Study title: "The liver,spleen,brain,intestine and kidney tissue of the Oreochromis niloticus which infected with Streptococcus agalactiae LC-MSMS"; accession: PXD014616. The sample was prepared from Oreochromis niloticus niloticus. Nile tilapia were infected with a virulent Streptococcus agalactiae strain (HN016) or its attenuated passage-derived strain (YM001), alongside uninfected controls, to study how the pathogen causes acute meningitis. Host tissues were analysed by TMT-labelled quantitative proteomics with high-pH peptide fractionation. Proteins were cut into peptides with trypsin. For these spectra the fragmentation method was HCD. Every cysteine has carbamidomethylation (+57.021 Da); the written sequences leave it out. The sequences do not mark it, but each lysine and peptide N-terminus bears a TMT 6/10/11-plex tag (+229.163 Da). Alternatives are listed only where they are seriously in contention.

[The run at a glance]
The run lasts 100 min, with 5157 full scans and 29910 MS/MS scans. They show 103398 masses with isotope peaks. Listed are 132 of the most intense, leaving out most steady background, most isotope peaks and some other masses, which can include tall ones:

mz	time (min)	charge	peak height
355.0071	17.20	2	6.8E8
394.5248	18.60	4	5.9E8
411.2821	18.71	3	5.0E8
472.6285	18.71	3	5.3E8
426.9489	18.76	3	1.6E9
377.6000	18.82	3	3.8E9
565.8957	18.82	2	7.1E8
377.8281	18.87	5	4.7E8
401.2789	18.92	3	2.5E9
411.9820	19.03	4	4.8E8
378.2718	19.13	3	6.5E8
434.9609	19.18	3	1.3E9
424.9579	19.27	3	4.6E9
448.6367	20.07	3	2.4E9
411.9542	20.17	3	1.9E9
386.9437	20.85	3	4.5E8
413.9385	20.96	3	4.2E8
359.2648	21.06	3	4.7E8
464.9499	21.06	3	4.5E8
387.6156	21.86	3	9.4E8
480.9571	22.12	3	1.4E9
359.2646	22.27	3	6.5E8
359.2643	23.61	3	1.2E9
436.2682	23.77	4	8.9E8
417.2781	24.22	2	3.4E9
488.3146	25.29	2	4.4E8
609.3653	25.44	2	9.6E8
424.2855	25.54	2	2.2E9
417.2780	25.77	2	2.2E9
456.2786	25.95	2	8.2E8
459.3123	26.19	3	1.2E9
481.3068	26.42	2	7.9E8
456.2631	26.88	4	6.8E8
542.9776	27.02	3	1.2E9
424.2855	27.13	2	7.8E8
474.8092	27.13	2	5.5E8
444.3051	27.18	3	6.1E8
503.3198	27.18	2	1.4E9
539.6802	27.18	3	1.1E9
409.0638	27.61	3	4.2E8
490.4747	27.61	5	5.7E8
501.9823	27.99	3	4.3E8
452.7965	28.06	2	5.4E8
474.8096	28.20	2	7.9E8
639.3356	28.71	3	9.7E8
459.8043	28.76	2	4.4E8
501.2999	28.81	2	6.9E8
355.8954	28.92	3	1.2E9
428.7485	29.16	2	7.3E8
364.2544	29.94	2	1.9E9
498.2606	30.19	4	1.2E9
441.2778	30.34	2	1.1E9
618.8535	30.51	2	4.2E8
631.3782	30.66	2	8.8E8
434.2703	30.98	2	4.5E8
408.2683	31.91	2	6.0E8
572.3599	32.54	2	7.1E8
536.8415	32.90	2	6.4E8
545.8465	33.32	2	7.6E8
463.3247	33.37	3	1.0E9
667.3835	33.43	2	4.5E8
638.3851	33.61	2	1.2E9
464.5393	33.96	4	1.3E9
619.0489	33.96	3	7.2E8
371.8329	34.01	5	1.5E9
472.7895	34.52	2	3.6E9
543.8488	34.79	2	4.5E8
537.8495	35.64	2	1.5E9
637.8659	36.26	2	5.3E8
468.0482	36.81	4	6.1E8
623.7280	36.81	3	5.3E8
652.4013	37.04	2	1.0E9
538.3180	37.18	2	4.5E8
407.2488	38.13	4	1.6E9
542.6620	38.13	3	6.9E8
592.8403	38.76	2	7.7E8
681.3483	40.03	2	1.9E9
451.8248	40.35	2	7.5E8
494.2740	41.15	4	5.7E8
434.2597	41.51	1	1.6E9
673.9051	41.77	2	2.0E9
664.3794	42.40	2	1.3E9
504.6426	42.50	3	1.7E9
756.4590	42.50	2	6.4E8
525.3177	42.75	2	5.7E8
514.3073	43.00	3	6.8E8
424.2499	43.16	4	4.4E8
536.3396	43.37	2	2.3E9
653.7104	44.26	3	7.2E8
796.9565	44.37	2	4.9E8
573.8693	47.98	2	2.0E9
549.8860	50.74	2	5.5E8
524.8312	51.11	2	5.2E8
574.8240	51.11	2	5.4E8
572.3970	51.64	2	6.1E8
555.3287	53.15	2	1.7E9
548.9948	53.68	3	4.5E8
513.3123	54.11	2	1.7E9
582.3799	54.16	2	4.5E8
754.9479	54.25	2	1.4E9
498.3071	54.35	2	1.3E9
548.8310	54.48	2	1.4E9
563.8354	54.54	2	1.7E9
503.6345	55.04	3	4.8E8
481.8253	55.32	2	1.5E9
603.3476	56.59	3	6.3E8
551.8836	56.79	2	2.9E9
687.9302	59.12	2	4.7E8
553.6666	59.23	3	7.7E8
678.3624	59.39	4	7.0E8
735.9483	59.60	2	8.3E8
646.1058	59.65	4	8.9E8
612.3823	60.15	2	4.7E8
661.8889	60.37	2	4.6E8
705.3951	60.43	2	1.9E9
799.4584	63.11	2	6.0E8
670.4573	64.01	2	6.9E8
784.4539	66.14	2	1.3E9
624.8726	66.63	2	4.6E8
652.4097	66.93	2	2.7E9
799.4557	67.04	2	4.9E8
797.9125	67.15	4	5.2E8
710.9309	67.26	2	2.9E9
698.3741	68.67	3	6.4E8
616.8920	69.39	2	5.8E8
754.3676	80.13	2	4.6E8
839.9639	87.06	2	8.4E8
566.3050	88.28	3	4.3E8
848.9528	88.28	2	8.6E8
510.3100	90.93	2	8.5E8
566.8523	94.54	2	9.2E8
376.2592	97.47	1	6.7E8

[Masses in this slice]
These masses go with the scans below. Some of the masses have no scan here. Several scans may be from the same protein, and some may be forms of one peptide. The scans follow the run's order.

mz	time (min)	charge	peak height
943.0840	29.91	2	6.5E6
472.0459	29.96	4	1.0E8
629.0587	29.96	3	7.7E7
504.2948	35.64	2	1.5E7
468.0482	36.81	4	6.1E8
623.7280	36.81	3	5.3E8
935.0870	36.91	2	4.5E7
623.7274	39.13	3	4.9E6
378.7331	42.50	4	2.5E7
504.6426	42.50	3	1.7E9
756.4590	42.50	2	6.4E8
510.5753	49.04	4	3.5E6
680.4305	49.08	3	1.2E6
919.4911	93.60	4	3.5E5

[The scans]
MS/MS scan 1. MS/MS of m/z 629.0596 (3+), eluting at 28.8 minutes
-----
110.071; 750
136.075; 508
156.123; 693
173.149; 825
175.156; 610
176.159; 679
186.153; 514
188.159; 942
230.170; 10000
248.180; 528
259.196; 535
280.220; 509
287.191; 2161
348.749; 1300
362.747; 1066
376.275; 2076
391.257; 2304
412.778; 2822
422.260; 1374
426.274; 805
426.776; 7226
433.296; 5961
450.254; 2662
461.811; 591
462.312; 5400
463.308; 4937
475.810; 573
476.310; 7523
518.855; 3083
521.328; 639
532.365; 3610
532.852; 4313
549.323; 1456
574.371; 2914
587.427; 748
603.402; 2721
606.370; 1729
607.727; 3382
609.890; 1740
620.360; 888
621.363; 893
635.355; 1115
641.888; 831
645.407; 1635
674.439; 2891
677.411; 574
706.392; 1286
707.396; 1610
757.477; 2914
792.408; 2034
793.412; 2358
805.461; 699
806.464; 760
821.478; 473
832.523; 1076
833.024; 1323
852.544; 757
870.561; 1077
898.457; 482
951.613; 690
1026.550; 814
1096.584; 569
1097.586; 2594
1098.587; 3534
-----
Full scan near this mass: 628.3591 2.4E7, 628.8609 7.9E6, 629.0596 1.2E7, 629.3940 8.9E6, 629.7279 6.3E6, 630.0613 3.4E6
Peptide: KHGAVIM(+15.99)AAVGK
How sure: 0.99
From: a variant or close relative of Hemoglobin subunit alpha-B (LOC109201896, A0A669CMU2)
Peaks accounted for: 110.07 (immonium H); 230.17 (cleaved tag); 362.75 (b2^2); 376.28 (y1); 391.26 (b3^2); 426.78 (b4^2); 433.30 (y2); 476.31 (b5^2); 532.37 (y3); 532.85 (b6^2); 587.43 (b1); 603.40 (y4); 606.37 (b7^2); 607.73 (prec-64^3); 641.89 (b8^2); 674.44 (y5); 677.41 (b9^2); 757.48 (y6-64); 821.48 (y6); 852.54 (b4); 870.56 (y7-64); 951.61 (b5)

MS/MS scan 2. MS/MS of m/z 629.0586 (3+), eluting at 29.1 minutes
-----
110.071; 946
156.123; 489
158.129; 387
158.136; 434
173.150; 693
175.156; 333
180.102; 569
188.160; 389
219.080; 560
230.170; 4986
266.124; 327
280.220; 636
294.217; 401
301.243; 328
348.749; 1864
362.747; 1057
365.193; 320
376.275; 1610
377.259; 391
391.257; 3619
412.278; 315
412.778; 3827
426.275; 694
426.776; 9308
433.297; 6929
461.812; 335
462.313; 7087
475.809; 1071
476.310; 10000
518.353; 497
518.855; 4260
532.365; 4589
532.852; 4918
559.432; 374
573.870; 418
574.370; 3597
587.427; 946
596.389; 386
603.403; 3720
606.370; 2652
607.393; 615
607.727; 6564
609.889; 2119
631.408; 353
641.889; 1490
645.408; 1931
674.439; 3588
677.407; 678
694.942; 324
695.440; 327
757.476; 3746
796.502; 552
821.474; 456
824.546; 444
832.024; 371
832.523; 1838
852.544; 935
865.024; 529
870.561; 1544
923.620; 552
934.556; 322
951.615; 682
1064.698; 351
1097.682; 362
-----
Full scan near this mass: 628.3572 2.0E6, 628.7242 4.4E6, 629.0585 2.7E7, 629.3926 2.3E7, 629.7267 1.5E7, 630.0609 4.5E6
The same precursor as scan 1 and at about the same time. The peaks in common include scan 1's b8^2, b9^2, y1, y2, y3, y4, y5 and y6.
Peptide: KHGAVIM(+15.99)AAVGK
How sure: 0.99
From: a variant or close relative of Hemoglobin subunit alpha-B (LOC109201896, A0A669CMU2)
Peaks accounted for: 110.07 (immonium H); 219.08 (internal M(+15.99)A); 230.17 (cleaved tag); 266.12 (internal HGA); 294.22 (b1^2); 362.75 (b2^2); 365.19 (internal HGAV); 376.28 (y1); 391.26 (b3^2); 426.78 (b4^2); 433.30 (y2); 476.31 (b5^2); 532.37 (y3); 532.85 (b6^2); 559.43 (a1); 587.43 (b1); 603.40 (y4); 606.37 (b7^2); 607.73 (prec-64^3); 641.89 (b8^2); 674.44 (y5); 677.41 (b9^2); 757.48 (y6-64); 821.47 (y6); 824.55 (a4); 852.54 (b4); 870.56 (y7-64); 923.62 (a5); 934.56 (y7); 951.62 (b5); 1064.70 (b6); 1097.68 (y10-64)

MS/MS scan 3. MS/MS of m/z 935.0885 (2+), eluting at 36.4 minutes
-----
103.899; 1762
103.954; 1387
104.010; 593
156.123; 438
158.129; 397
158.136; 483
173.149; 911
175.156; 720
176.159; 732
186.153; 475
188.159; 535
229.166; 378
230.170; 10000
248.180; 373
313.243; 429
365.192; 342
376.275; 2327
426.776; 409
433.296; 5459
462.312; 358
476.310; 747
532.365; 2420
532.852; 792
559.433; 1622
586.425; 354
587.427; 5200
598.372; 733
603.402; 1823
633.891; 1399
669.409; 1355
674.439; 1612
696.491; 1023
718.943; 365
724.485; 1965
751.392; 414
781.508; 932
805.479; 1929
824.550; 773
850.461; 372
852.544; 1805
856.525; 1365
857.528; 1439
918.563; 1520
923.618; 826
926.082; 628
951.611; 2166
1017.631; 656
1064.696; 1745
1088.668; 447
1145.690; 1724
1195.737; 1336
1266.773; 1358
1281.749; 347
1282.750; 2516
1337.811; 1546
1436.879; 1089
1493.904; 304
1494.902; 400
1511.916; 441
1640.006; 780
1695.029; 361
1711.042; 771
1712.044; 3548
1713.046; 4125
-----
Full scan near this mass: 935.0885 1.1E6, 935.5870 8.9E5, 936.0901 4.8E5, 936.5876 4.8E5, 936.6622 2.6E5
Against scan 2, the neutral mass is about 15.99 Da lighter. Recurring here: that scan's b5, b6, b6^2, y1, y2, y3, y4 and y5. Moved by the same mass, divided by the ion's charge: that scan's b7^2 to 598.37, b8^2 to 633.89, b9^2 to 669.41, y6 to 805.48, y7 to 918.56.
Peptide: KHGAVIMAAVGK
How sure: 0.99
From: a variant or close relative of Hemoglobin subunit alpha-B (LOC109201896, A0A669CMU2)
Peaks accounted for: 230.17 (cleaved tag); 365.19 (internal HGAV); 376.28 (y1); 433.30 (y2); 532.37 (y3); 532.85 (b6^2); 559.43 (a1); 587.43 (b1); 598.37 (b7^2); 603.40 (y4); 633.89 (b8^2); 669.41 (b9^2); 674.44 (y5); 696.49 (a2); 718.94 (b10^2); 724.49 (b2); 781.51 (b3); 805.48 (y6); 824.55 (a4); 852.54 (b4); 918.56 (y7); 923.62 (a5); 926.08 (prec-18^2); 951.61 (b5); 1017.63 (y8); 1064.70 (b6); 1088.67 (y9); 1145.69 (y10); 1195.74 (b7); 1266.77 (b8); 1282.75 (y11); 1337.81 (b9); 1436.88 (b10); 1493.90 (b11); 1494.90 (b11+i)

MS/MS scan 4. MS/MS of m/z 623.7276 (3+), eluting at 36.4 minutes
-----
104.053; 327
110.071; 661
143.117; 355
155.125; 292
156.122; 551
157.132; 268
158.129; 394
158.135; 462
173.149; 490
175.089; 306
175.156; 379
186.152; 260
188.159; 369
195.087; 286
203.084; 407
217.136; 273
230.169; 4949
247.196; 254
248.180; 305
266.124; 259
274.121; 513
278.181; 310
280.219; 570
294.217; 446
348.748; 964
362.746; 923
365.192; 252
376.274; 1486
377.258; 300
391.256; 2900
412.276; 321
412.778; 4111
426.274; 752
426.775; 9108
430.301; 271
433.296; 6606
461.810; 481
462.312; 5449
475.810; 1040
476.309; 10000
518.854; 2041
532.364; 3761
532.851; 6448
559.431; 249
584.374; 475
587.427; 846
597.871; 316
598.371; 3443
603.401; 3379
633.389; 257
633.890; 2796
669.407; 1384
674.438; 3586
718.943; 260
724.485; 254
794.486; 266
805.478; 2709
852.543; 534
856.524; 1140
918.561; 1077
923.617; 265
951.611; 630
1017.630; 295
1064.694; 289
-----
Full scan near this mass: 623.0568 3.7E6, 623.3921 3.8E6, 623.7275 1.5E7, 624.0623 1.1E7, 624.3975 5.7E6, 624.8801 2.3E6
Same neutral mass as scan 3, at another charge and at about the same time. Recurring here: scan 3's y1, y2, y3, y4, y5, y6, y7 and y8.
Peptide: KHGAVIMAAVGK
How sure: 0.99
From: a variant or close relative of Hemoglobin subunit alpha-B (LOC109201896, A0A669CMU2)
Peaks accounted for: 104.05 (immonium M); 110.07 (immonium H); 175.09 (internal MA-28); 195.09 (internal HG); 203.08 (internal MA); 230.17 (cleaved tag); 266.12 (internal HGA); 274.12 (internal MAA); 294.22 (b1^2); 362.75 (b2^2); 365.19 (internal HGAV); 376.27 (y1); 391.26 (b3^2); 426.78 (b4^2); 433.30 (y2); 476.31 (b5^2); 532.36 (y3); 532.85 (b6^2); 559.43 (a1); 587.43 (b1); 598.37 (b7^2); 603.40 (y4); 633.89 (b8^2); 669.41 (b9^2); 674.44 (y5); 718.94 (b10^2); 724.49 (b2); 805.48 (y6); 852.54 (b4); 918.56 (y7); 923.62 (a5); 951.61 (b5); 1017.63 (y8); 1064.69 (b6)

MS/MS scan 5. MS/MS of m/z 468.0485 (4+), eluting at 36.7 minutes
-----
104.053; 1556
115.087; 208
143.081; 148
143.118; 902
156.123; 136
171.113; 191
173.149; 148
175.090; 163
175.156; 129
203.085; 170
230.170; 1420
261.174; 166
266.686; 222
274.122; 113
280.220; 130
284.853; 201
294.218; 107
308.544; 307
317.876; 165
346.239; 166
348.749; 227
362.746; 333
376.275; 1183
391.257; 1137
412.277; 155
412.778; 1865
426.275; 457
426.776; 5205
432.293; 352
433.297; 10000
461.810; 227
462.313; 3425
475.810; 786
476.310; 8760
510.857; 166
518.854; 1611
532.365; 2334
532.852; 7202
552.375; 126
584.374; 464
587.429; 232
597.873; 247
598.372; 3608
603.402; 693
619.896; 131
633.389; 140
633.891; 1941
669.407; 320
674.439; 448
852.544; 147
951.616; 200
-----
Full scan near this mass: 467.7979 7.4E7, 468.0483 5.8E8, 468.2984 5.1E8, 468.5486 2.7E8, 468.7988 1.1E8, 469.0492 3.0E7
The same neutral mass as scan 3, at another charge and at about the same time. The peaks in common include that scan's b7^2, b8^2, b9^2, y1, y2, y3, y4 and y5.
Peptide: KHGAVIMAAVGK
How sure: 0.99
From: a variant or close relative of Hemoglobin subunit alpha-B (LOC109201896, A0A669CMU2)
Peaks accounted for: 104.05 (immonium M); 115.09 (internal AA-28); 143.08 (internal AA); 143.12 (internal AV-28); 171.11 (internal AV); 175.09 (internal MA-28); 203.09 (internal MA); 230.17 (cleaved tag); 261.17 (b3^3); 266.69 (y3^2); 274.12 (internal MAA); 284.85 (b4^3); 294.22 (b1^2); 317.88 (b5^3); 362.75 (b2^2); 376.28 (y1); 391.26 (b3^2); 426.78 (b4^2); 433.30 (y2); 476.31 (b5^2); 532.37 (y3); 532.85 (b6^2); 587.43 (b1); 598.37 (b7^2); 603.40 (y4); 633.89 (b8^2); 669.41 (b9^2); 674.44 (y5); 852.54 (b4); 951.62 (b5)

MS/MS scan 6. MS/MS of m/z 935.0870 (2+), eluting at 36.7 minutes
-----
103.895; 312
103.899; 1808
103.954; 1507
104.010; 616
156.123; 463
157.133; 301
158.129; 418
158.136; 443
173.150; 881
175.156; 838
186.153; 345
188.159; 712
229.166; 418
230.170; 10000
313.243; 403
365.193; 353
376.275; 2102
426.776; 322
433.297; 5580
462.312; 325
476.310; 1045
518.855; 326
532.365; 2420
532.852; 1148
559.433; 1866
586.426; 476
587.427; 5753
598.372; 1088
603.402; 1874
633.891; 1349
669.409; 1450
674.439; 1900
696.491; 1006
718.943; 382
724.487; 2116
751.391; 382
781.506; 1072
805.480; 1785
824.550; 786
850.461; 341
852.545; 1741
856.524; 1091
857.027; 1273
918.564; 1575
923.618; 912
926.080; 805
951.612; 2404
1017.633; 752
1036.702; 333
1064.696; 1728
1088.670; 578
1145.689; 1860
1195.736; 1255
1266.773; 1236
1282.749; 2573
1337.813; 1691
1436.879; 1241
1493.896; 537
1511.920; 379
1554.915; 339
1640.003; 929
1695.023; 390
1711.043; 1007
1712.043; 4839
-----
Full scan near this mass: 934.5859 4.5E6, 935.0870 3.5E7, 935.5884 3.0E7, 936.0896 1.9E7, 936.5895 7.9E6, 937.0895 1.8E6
Same neutral mass as scan 4, in a different charge state and at about the same time. The peaks in common include that scan's y1, y2, y3, y4, y5, y6, y7 and y8.
Peptide: KHGAVIMAAVGK
How sure: 0.99
From: a variant or close relative of Hemoglobin subunit alpha-B (LOC109201896, A0A669CMU2)
Peaks accounted for: 230.17 (cleaved tag); 365.19 (internal HGAV); 376.28 (y1); 433.30 (y2); 532.37 (y3); 532.85 (b6^2); 559.43 (a1); 587.43 (b1); 598.37 (b7^2); 603.40 (y4); 633.89 (b8^2); 669.41 (b9^2); 674.44 (y5); 696.49 (a2); 718.94 (b10^2); 724.49 (b2); 781.51 (b3); 805.48 (y6); 824.55 (a4); 852.55 (b4); 918.56 (y7); 923.62 (a5); 926.08 (prec-18^2); 951.61 (b5); 1017.63 (y8); 1036.70 (a6); 1064.70 (b6); 1088.67 (y9); 1145.69 (y10); 1195.74 (b7); 1266.77 (b8); 1282.75 (y11); 1337.81 (b9); 1436.88 (b10); 1493.90 (b11)

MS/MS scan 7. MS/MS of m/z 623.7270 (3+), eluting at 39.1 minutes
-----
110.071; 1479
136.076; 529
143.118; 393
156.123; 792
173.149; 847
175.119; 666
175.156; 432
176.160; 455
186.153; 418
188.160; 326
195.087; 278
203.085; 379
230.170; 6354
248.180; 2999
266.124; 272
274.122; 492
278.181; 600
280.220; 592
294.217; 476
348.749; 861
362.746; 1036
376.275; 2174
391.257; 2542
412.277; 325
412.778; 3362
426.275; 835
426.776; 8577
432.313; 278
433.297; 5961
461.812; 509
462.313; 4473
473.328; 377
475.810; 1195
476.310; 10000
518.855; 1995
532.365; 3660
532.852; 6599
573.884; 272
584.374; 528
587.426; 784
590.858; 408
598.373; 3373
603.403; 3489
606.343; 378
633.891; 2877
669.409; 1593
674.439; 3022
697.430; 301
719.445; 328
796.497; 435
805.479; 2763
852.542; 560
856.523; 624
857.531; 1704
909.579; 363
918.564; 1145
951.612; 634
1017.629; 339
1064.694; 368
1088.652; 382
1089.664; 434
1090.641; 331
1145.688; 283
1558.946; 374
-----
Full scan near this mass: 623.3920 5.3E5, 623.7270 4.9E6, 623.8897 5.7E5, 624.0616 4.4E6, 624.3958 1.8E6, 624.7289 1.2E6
The same neutral mass as scan 6, at another charge, but 2 min later. Shared peaks include that scan's y2, y3, y4, y5, y6, y7, y8 and y10.
Peptide: KHGAVIMAAVGK
How sure: 0.99
From: a variant or close relative of Hemoglobin subunit alpha-B (LOC109201896, A0A669CMU2)
Peaks accounted for: 110.07 (immonium H); 195.09 (internal HG); 203.09 (internal MA); 230.17 (cleaved tag); 266.12 (internal HGA); 274.12 (internal MAA); 294.22 (b1^2); 362.75 (b2^2); 376.28 (y1); 391.26 (b3^2); 426.78 (b4^2); 433.30 (y2); 476.31 (b5^2); 532.37 (y3); 532.85 (b6^2); 587.43 (b1); 598.37 (b7^2); 603.40 (y4); 633.89 (b8^2); 669.41 (b9^2); 674.44 (y5); 805.48 (y6); 852.54 (b4); 918.56 (y7); 951.61 (b5); 1017.63 (y8); 1064.69 (b6); 1145.69 (y10)

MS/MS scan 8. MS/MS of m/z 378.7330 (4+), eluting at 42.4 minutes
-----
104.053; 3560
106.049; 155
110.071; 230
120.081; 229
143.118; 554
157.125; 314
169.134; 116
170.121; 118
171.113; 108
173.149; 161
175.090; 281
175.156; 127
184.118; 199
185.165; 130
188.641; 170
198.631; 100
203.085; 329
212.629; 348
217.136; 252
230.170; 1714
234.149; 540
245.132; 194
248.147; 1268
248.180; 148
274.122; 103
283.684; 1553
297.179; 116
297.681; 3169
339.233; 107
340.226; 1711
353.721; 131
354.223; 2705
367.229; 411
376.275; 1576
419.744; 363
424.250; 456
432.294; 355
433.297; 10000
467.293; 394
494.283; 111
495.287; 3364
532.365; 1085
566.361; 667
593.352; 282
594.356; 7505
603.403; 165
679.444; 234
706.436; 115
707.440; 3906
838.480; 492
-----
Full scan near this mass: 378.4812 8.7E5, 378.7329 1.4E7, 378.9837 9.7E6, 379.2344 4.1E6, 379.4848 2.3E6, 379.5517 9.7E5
Against scan 7, this peptide measures about 357.26 Da lighter. Recurring here: scan 7's y1, y2, y3 and y4. Shifted by that mass, divided by the ion's charge: scan 7's b2^2 to 184.12 (b1^2 here), b3^2 to 212.63 (b2^2 here), b4 to 495.29 (b3 here), b4^2 to 248.15 (b3^2 here), b5 to 594.36 (b4 here).
Peptide: HGAVIMAAVGK
How sure: 0.99
From: a variant or close relative of Hemoglobin subunit alpha-B (LOC109201896, A0A669CMU2)
Peaks accounted for: 104.05 (immonium M); 110.07 (immonium H); 143.12 (internal AV-28); 171.11 (internal AV); 175.09 (internal MA-28); 184.12 (b1^2); 188.64 (y1^2); 203.09 (internal MA); 212.63 (b2^2); 217.14 (internal IM-28); 230.17 (cleaved tag); 245.13 (internal IM); 248.15 (b3^2); 274.12 (internal MAA); 297.68 (b4^2); 339.23 (a1); 354.22 (b5^2); 367.23 (b1); 376.28 (y1); 419.74 (b6^2); 424.25 (b2); 433.30 (y2); 467.29 (a3); 495.29 (b3); 532.37 (y3); 566.36 (a4); 594.36 (b4); 603.40 (y4); 679.44 (a5); 707.44 (b5); 838.48 (b6)

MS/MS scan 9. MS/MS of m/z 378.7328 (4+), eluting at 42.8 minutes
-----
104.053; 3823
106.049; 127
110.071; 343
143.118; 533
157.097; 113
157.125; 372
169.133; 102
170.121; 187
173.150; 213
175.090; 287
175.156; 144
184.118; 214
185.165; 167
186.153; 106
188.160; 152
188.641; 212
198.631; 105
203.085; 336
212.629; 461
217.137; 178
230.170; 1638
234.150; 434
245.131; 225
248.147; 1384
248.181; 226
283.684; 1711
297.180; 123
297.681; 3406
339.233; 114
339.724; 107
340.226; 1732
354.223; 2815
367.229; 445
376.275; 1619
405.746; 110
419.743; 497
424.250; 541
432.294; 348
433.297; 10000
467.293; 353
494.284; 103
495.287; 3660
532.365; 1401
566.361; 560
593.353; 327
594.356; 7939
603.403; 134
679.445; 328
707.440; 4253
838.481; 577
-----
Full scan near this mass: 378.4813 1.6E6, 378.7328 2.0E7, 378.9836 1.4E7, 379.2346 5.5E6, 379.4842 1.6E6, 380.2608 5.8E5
Same precursor as scan 8 and at about the same time. Recurring here: scan 8's b5^2, b6, b6^2, y1, y1^2, y2, y3 and y4.
Peptide: HGAVIMAAVGK
How sure: 0.99
From: a variant or close relative of Hemoglobin subunit alpha-B (LOC109201896, A0A669CMU2)
Peaks accounted for: 104.05 (immonium M); 110.07 (immonium H); 157.10 (internal VG); 175.09 (internal MA-28); 184.12 (b1^2); 188.64 (y1^2); 203.09 (internal MA); 212.63 (b2^2); 217.14 (internal IM-28); 230.17 (cleaved tag); 245.13 (internal IM); 248.15 (b3^2); 297.68 (b4^2); 339.23 (a1); 354.22 (b5^2); 367.23 (b1); 376.28 (y1); 419.74 (b6^2); 424.25 (b2); 433.30 (y2); 467.29 (a3); 495.29 (b3); 532.37 (y3); 566.36 (a4); 594.36 (b4); 603.40 (y4); 679.45 (a5); 707.44 (b5); 838.48 (b6)

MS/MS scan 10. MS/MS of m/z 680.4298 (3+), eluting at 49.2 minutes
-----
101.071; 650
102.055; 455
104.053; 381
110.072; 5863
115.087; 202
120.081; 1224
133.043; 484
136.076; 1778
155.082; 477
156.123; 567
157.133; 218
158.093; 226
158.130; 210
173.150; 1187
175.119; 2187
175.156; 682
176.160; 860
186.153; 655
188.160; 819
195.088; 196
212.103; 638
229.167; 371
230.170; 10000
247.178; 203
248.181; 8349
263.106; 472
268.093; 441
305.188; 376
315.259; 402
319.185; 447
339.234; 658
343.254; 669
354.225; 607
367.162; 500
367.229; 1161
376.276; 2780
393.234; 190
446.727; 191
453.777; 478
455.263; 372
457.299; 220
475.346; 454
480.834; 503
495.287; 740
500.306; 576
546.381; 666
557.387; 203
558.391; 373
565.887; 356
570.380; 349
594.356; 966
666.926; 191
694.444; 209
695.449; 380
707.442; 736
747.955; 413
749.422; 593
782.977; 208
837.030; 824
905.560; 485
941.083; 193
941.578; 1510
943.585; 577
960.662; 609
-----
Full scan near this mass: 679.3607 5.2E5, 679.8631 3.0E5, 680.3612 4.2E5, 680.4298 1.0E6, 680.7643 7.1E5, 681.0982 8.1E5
Relative to scan 8, this peptide measures about 527.36 Da heavier. Shared peaks include scan 8's b1, b3, b4, b5, b5^2 and y1. Shifted by that mass: that scan's y2 to 960.66 (y5 here).
Peptide: HGAVIMAAVGKAVK
How sure: 0.99
From: a variant or close relative of Hemoglobin subunit alpha-B (LOC109201896, A0A669CMU2)
Peaks accounted for: 104.05 (immonium M); 110.07 (immonium H); 230.17 (cleaved tag); 339.23 (a1); 354.23 (b5^2); 367.23 (b1); 376.28 (y1); 455.26 (b7^2); 475.35 (y2); 480.83 (y5^2); 495.29 (b3); 546.38 (y3); 565.89 (y7^2); 594.36 (b4); 666.93 (y9^2); 707.44 (b5); 782.98 (b12^2); 837.03 (y13^2); 960.66 (y5)

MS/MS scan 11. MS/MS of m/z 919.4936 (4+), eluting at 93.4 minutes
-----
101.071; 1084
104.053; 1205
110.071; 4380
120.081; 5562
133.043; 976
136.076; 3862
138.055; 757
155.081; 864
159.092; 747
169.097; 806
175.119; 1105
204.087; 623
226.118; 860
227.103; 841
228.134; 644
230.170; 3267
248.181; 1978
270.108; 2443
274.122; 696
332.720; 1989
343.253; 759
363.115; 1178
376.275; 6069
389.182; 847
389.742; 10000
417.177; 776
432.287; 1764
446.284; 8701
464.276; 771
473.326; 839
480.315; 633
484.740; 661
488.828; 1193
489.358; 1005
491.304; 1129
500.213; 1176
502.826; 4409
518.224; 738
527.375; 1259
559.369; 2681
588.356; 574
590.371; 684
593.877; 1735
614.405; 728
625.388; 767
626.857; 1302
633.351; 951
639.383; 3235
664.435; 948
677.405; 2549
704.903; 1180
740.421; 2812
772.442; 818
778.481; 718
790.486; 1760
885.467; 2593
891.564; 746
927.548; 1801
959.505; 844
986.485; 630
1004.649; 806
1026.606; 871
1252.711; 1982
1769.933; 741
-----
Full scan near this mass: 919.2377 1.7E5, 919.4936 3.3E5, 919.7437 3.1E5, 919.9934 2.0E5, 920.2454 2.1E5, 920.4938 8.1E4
Peptide: ILAHNLILCMAMFFPGDFTPEVHLSVDK at M+1
How sure: 0.99
From: a variant or close relative of Hemoglobin subunit alpha-B (LOC109201896, A0A669CMU2)
Peaks accounted for: 104.05 (immonium M); 110.07 (immonium H); 120.08 (immonium F); 133.04 (immonium C(cam)); 155.08 (internal PG); 227.10 (internal PE); 228.13 (internal NL); 230.17 (cleaved tag); 270.11 (internal PGD); 274.12 (internal LC); 332.72 (b4^2); 343.25 (b1); 363.12 (internal CMA); 376.28 (y1); 389.74 (b5^2); 417.18 (internal FPGD); 446.28 (b6^2); 464.28 (y6^2); 491.30 (y2); 502.83 (b7^2); 518.22 (internal PGDFT); 527.38 (b3); 559.37 (b8^2); 590.37 (y3); 626.86 (y9^2); 639.38 (b9^2); 664.44 (b4); 677.41 (y4); 704.90 (b10^2); 740.42 (b11^2); 778.48 (b5); 790.49 (y5); 885.47 (y14^2); 891.56 (b6); 927.55 (y6); 1004.65 (b7); 1026.61 (y7); 1252.71 (y9); 1769.93 (y14)

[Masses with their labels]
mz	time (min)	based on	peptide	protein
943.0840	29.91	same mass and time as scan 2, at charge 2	KHGAVIM(+15.99)AAVGK	a variant or close relative of Hemoglobin subunit alpha-B (A0A669CMU2)
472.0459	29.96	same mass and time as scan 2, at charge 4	KHGAVIM(+15.99)AAVGK	a variant or close relative of Hemoglobin subunit alpha-B (A0A669CMU2)
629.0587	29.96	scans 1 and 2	KHGAVIM(+15.99)AAVGK	a variant or close relative of Hemoglobin subunit alpha-B (A0A669CMU2)
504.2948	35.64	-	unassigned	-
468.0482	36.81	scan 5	KHGAVIMAAVGK	a variant or close relative of Hemoglobin subunit alpha-B (A0A669CMU2)
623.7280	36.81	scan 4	KHGAVIMAAVGK	a variant or close relative of Hemoglobin subunit alpha-B (A0A669CMU2)
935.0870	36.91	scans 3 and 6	KHGAVIMAAVGK	a variant or close relative of Hemoglobin subunit alpha-B (A0A669CMU2)
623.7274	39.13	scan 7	KHGAVIMAAVGK	a variant or close relative of Hemoglobin subunit alpha-B (A0A669CMU2)
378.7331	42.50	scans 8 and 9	HGAVIMAAVGK	a variant or close relative of Hemoglobin subunit alpha-B (A0A669CMU2)
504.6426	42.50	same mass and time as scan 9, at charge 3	HGAVIMAAVGK	a variant or close relative of Hemoglobin subunit alpha-B (A0A669CMU2)
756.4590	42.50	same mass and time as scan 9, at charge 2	HGAVIMAAVGK	a variant or close relative of Hemoglobin subunit alpha-B (A0A669CMU2)
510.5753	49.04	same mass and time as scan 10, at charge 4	HGAVIMAAVGKAVK	a variant or close relative of Hemoglobin subunit alpha-B (A0A669CMU2)
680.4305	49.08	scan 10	HGAVIMAAVGKAVK	a variant or close relative of Hemoglobin subunit alpha-B (A0A669CMU2)
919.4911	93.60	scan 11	ILAHNLILCMAMFFPGDFTPEVHLSVDK at M+1	a variant or close relative of Hemoglobin subunit alpha-B (A0A669CMU2)

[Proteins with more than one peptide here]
- Scans 1, 2, 3, 4, 5, 6, 7, 8, 9, 10 and 11: 4 peptides of Hemoglobin subunit alpha-B (LOC109201896, A0A669CMU2) or of its close relatives.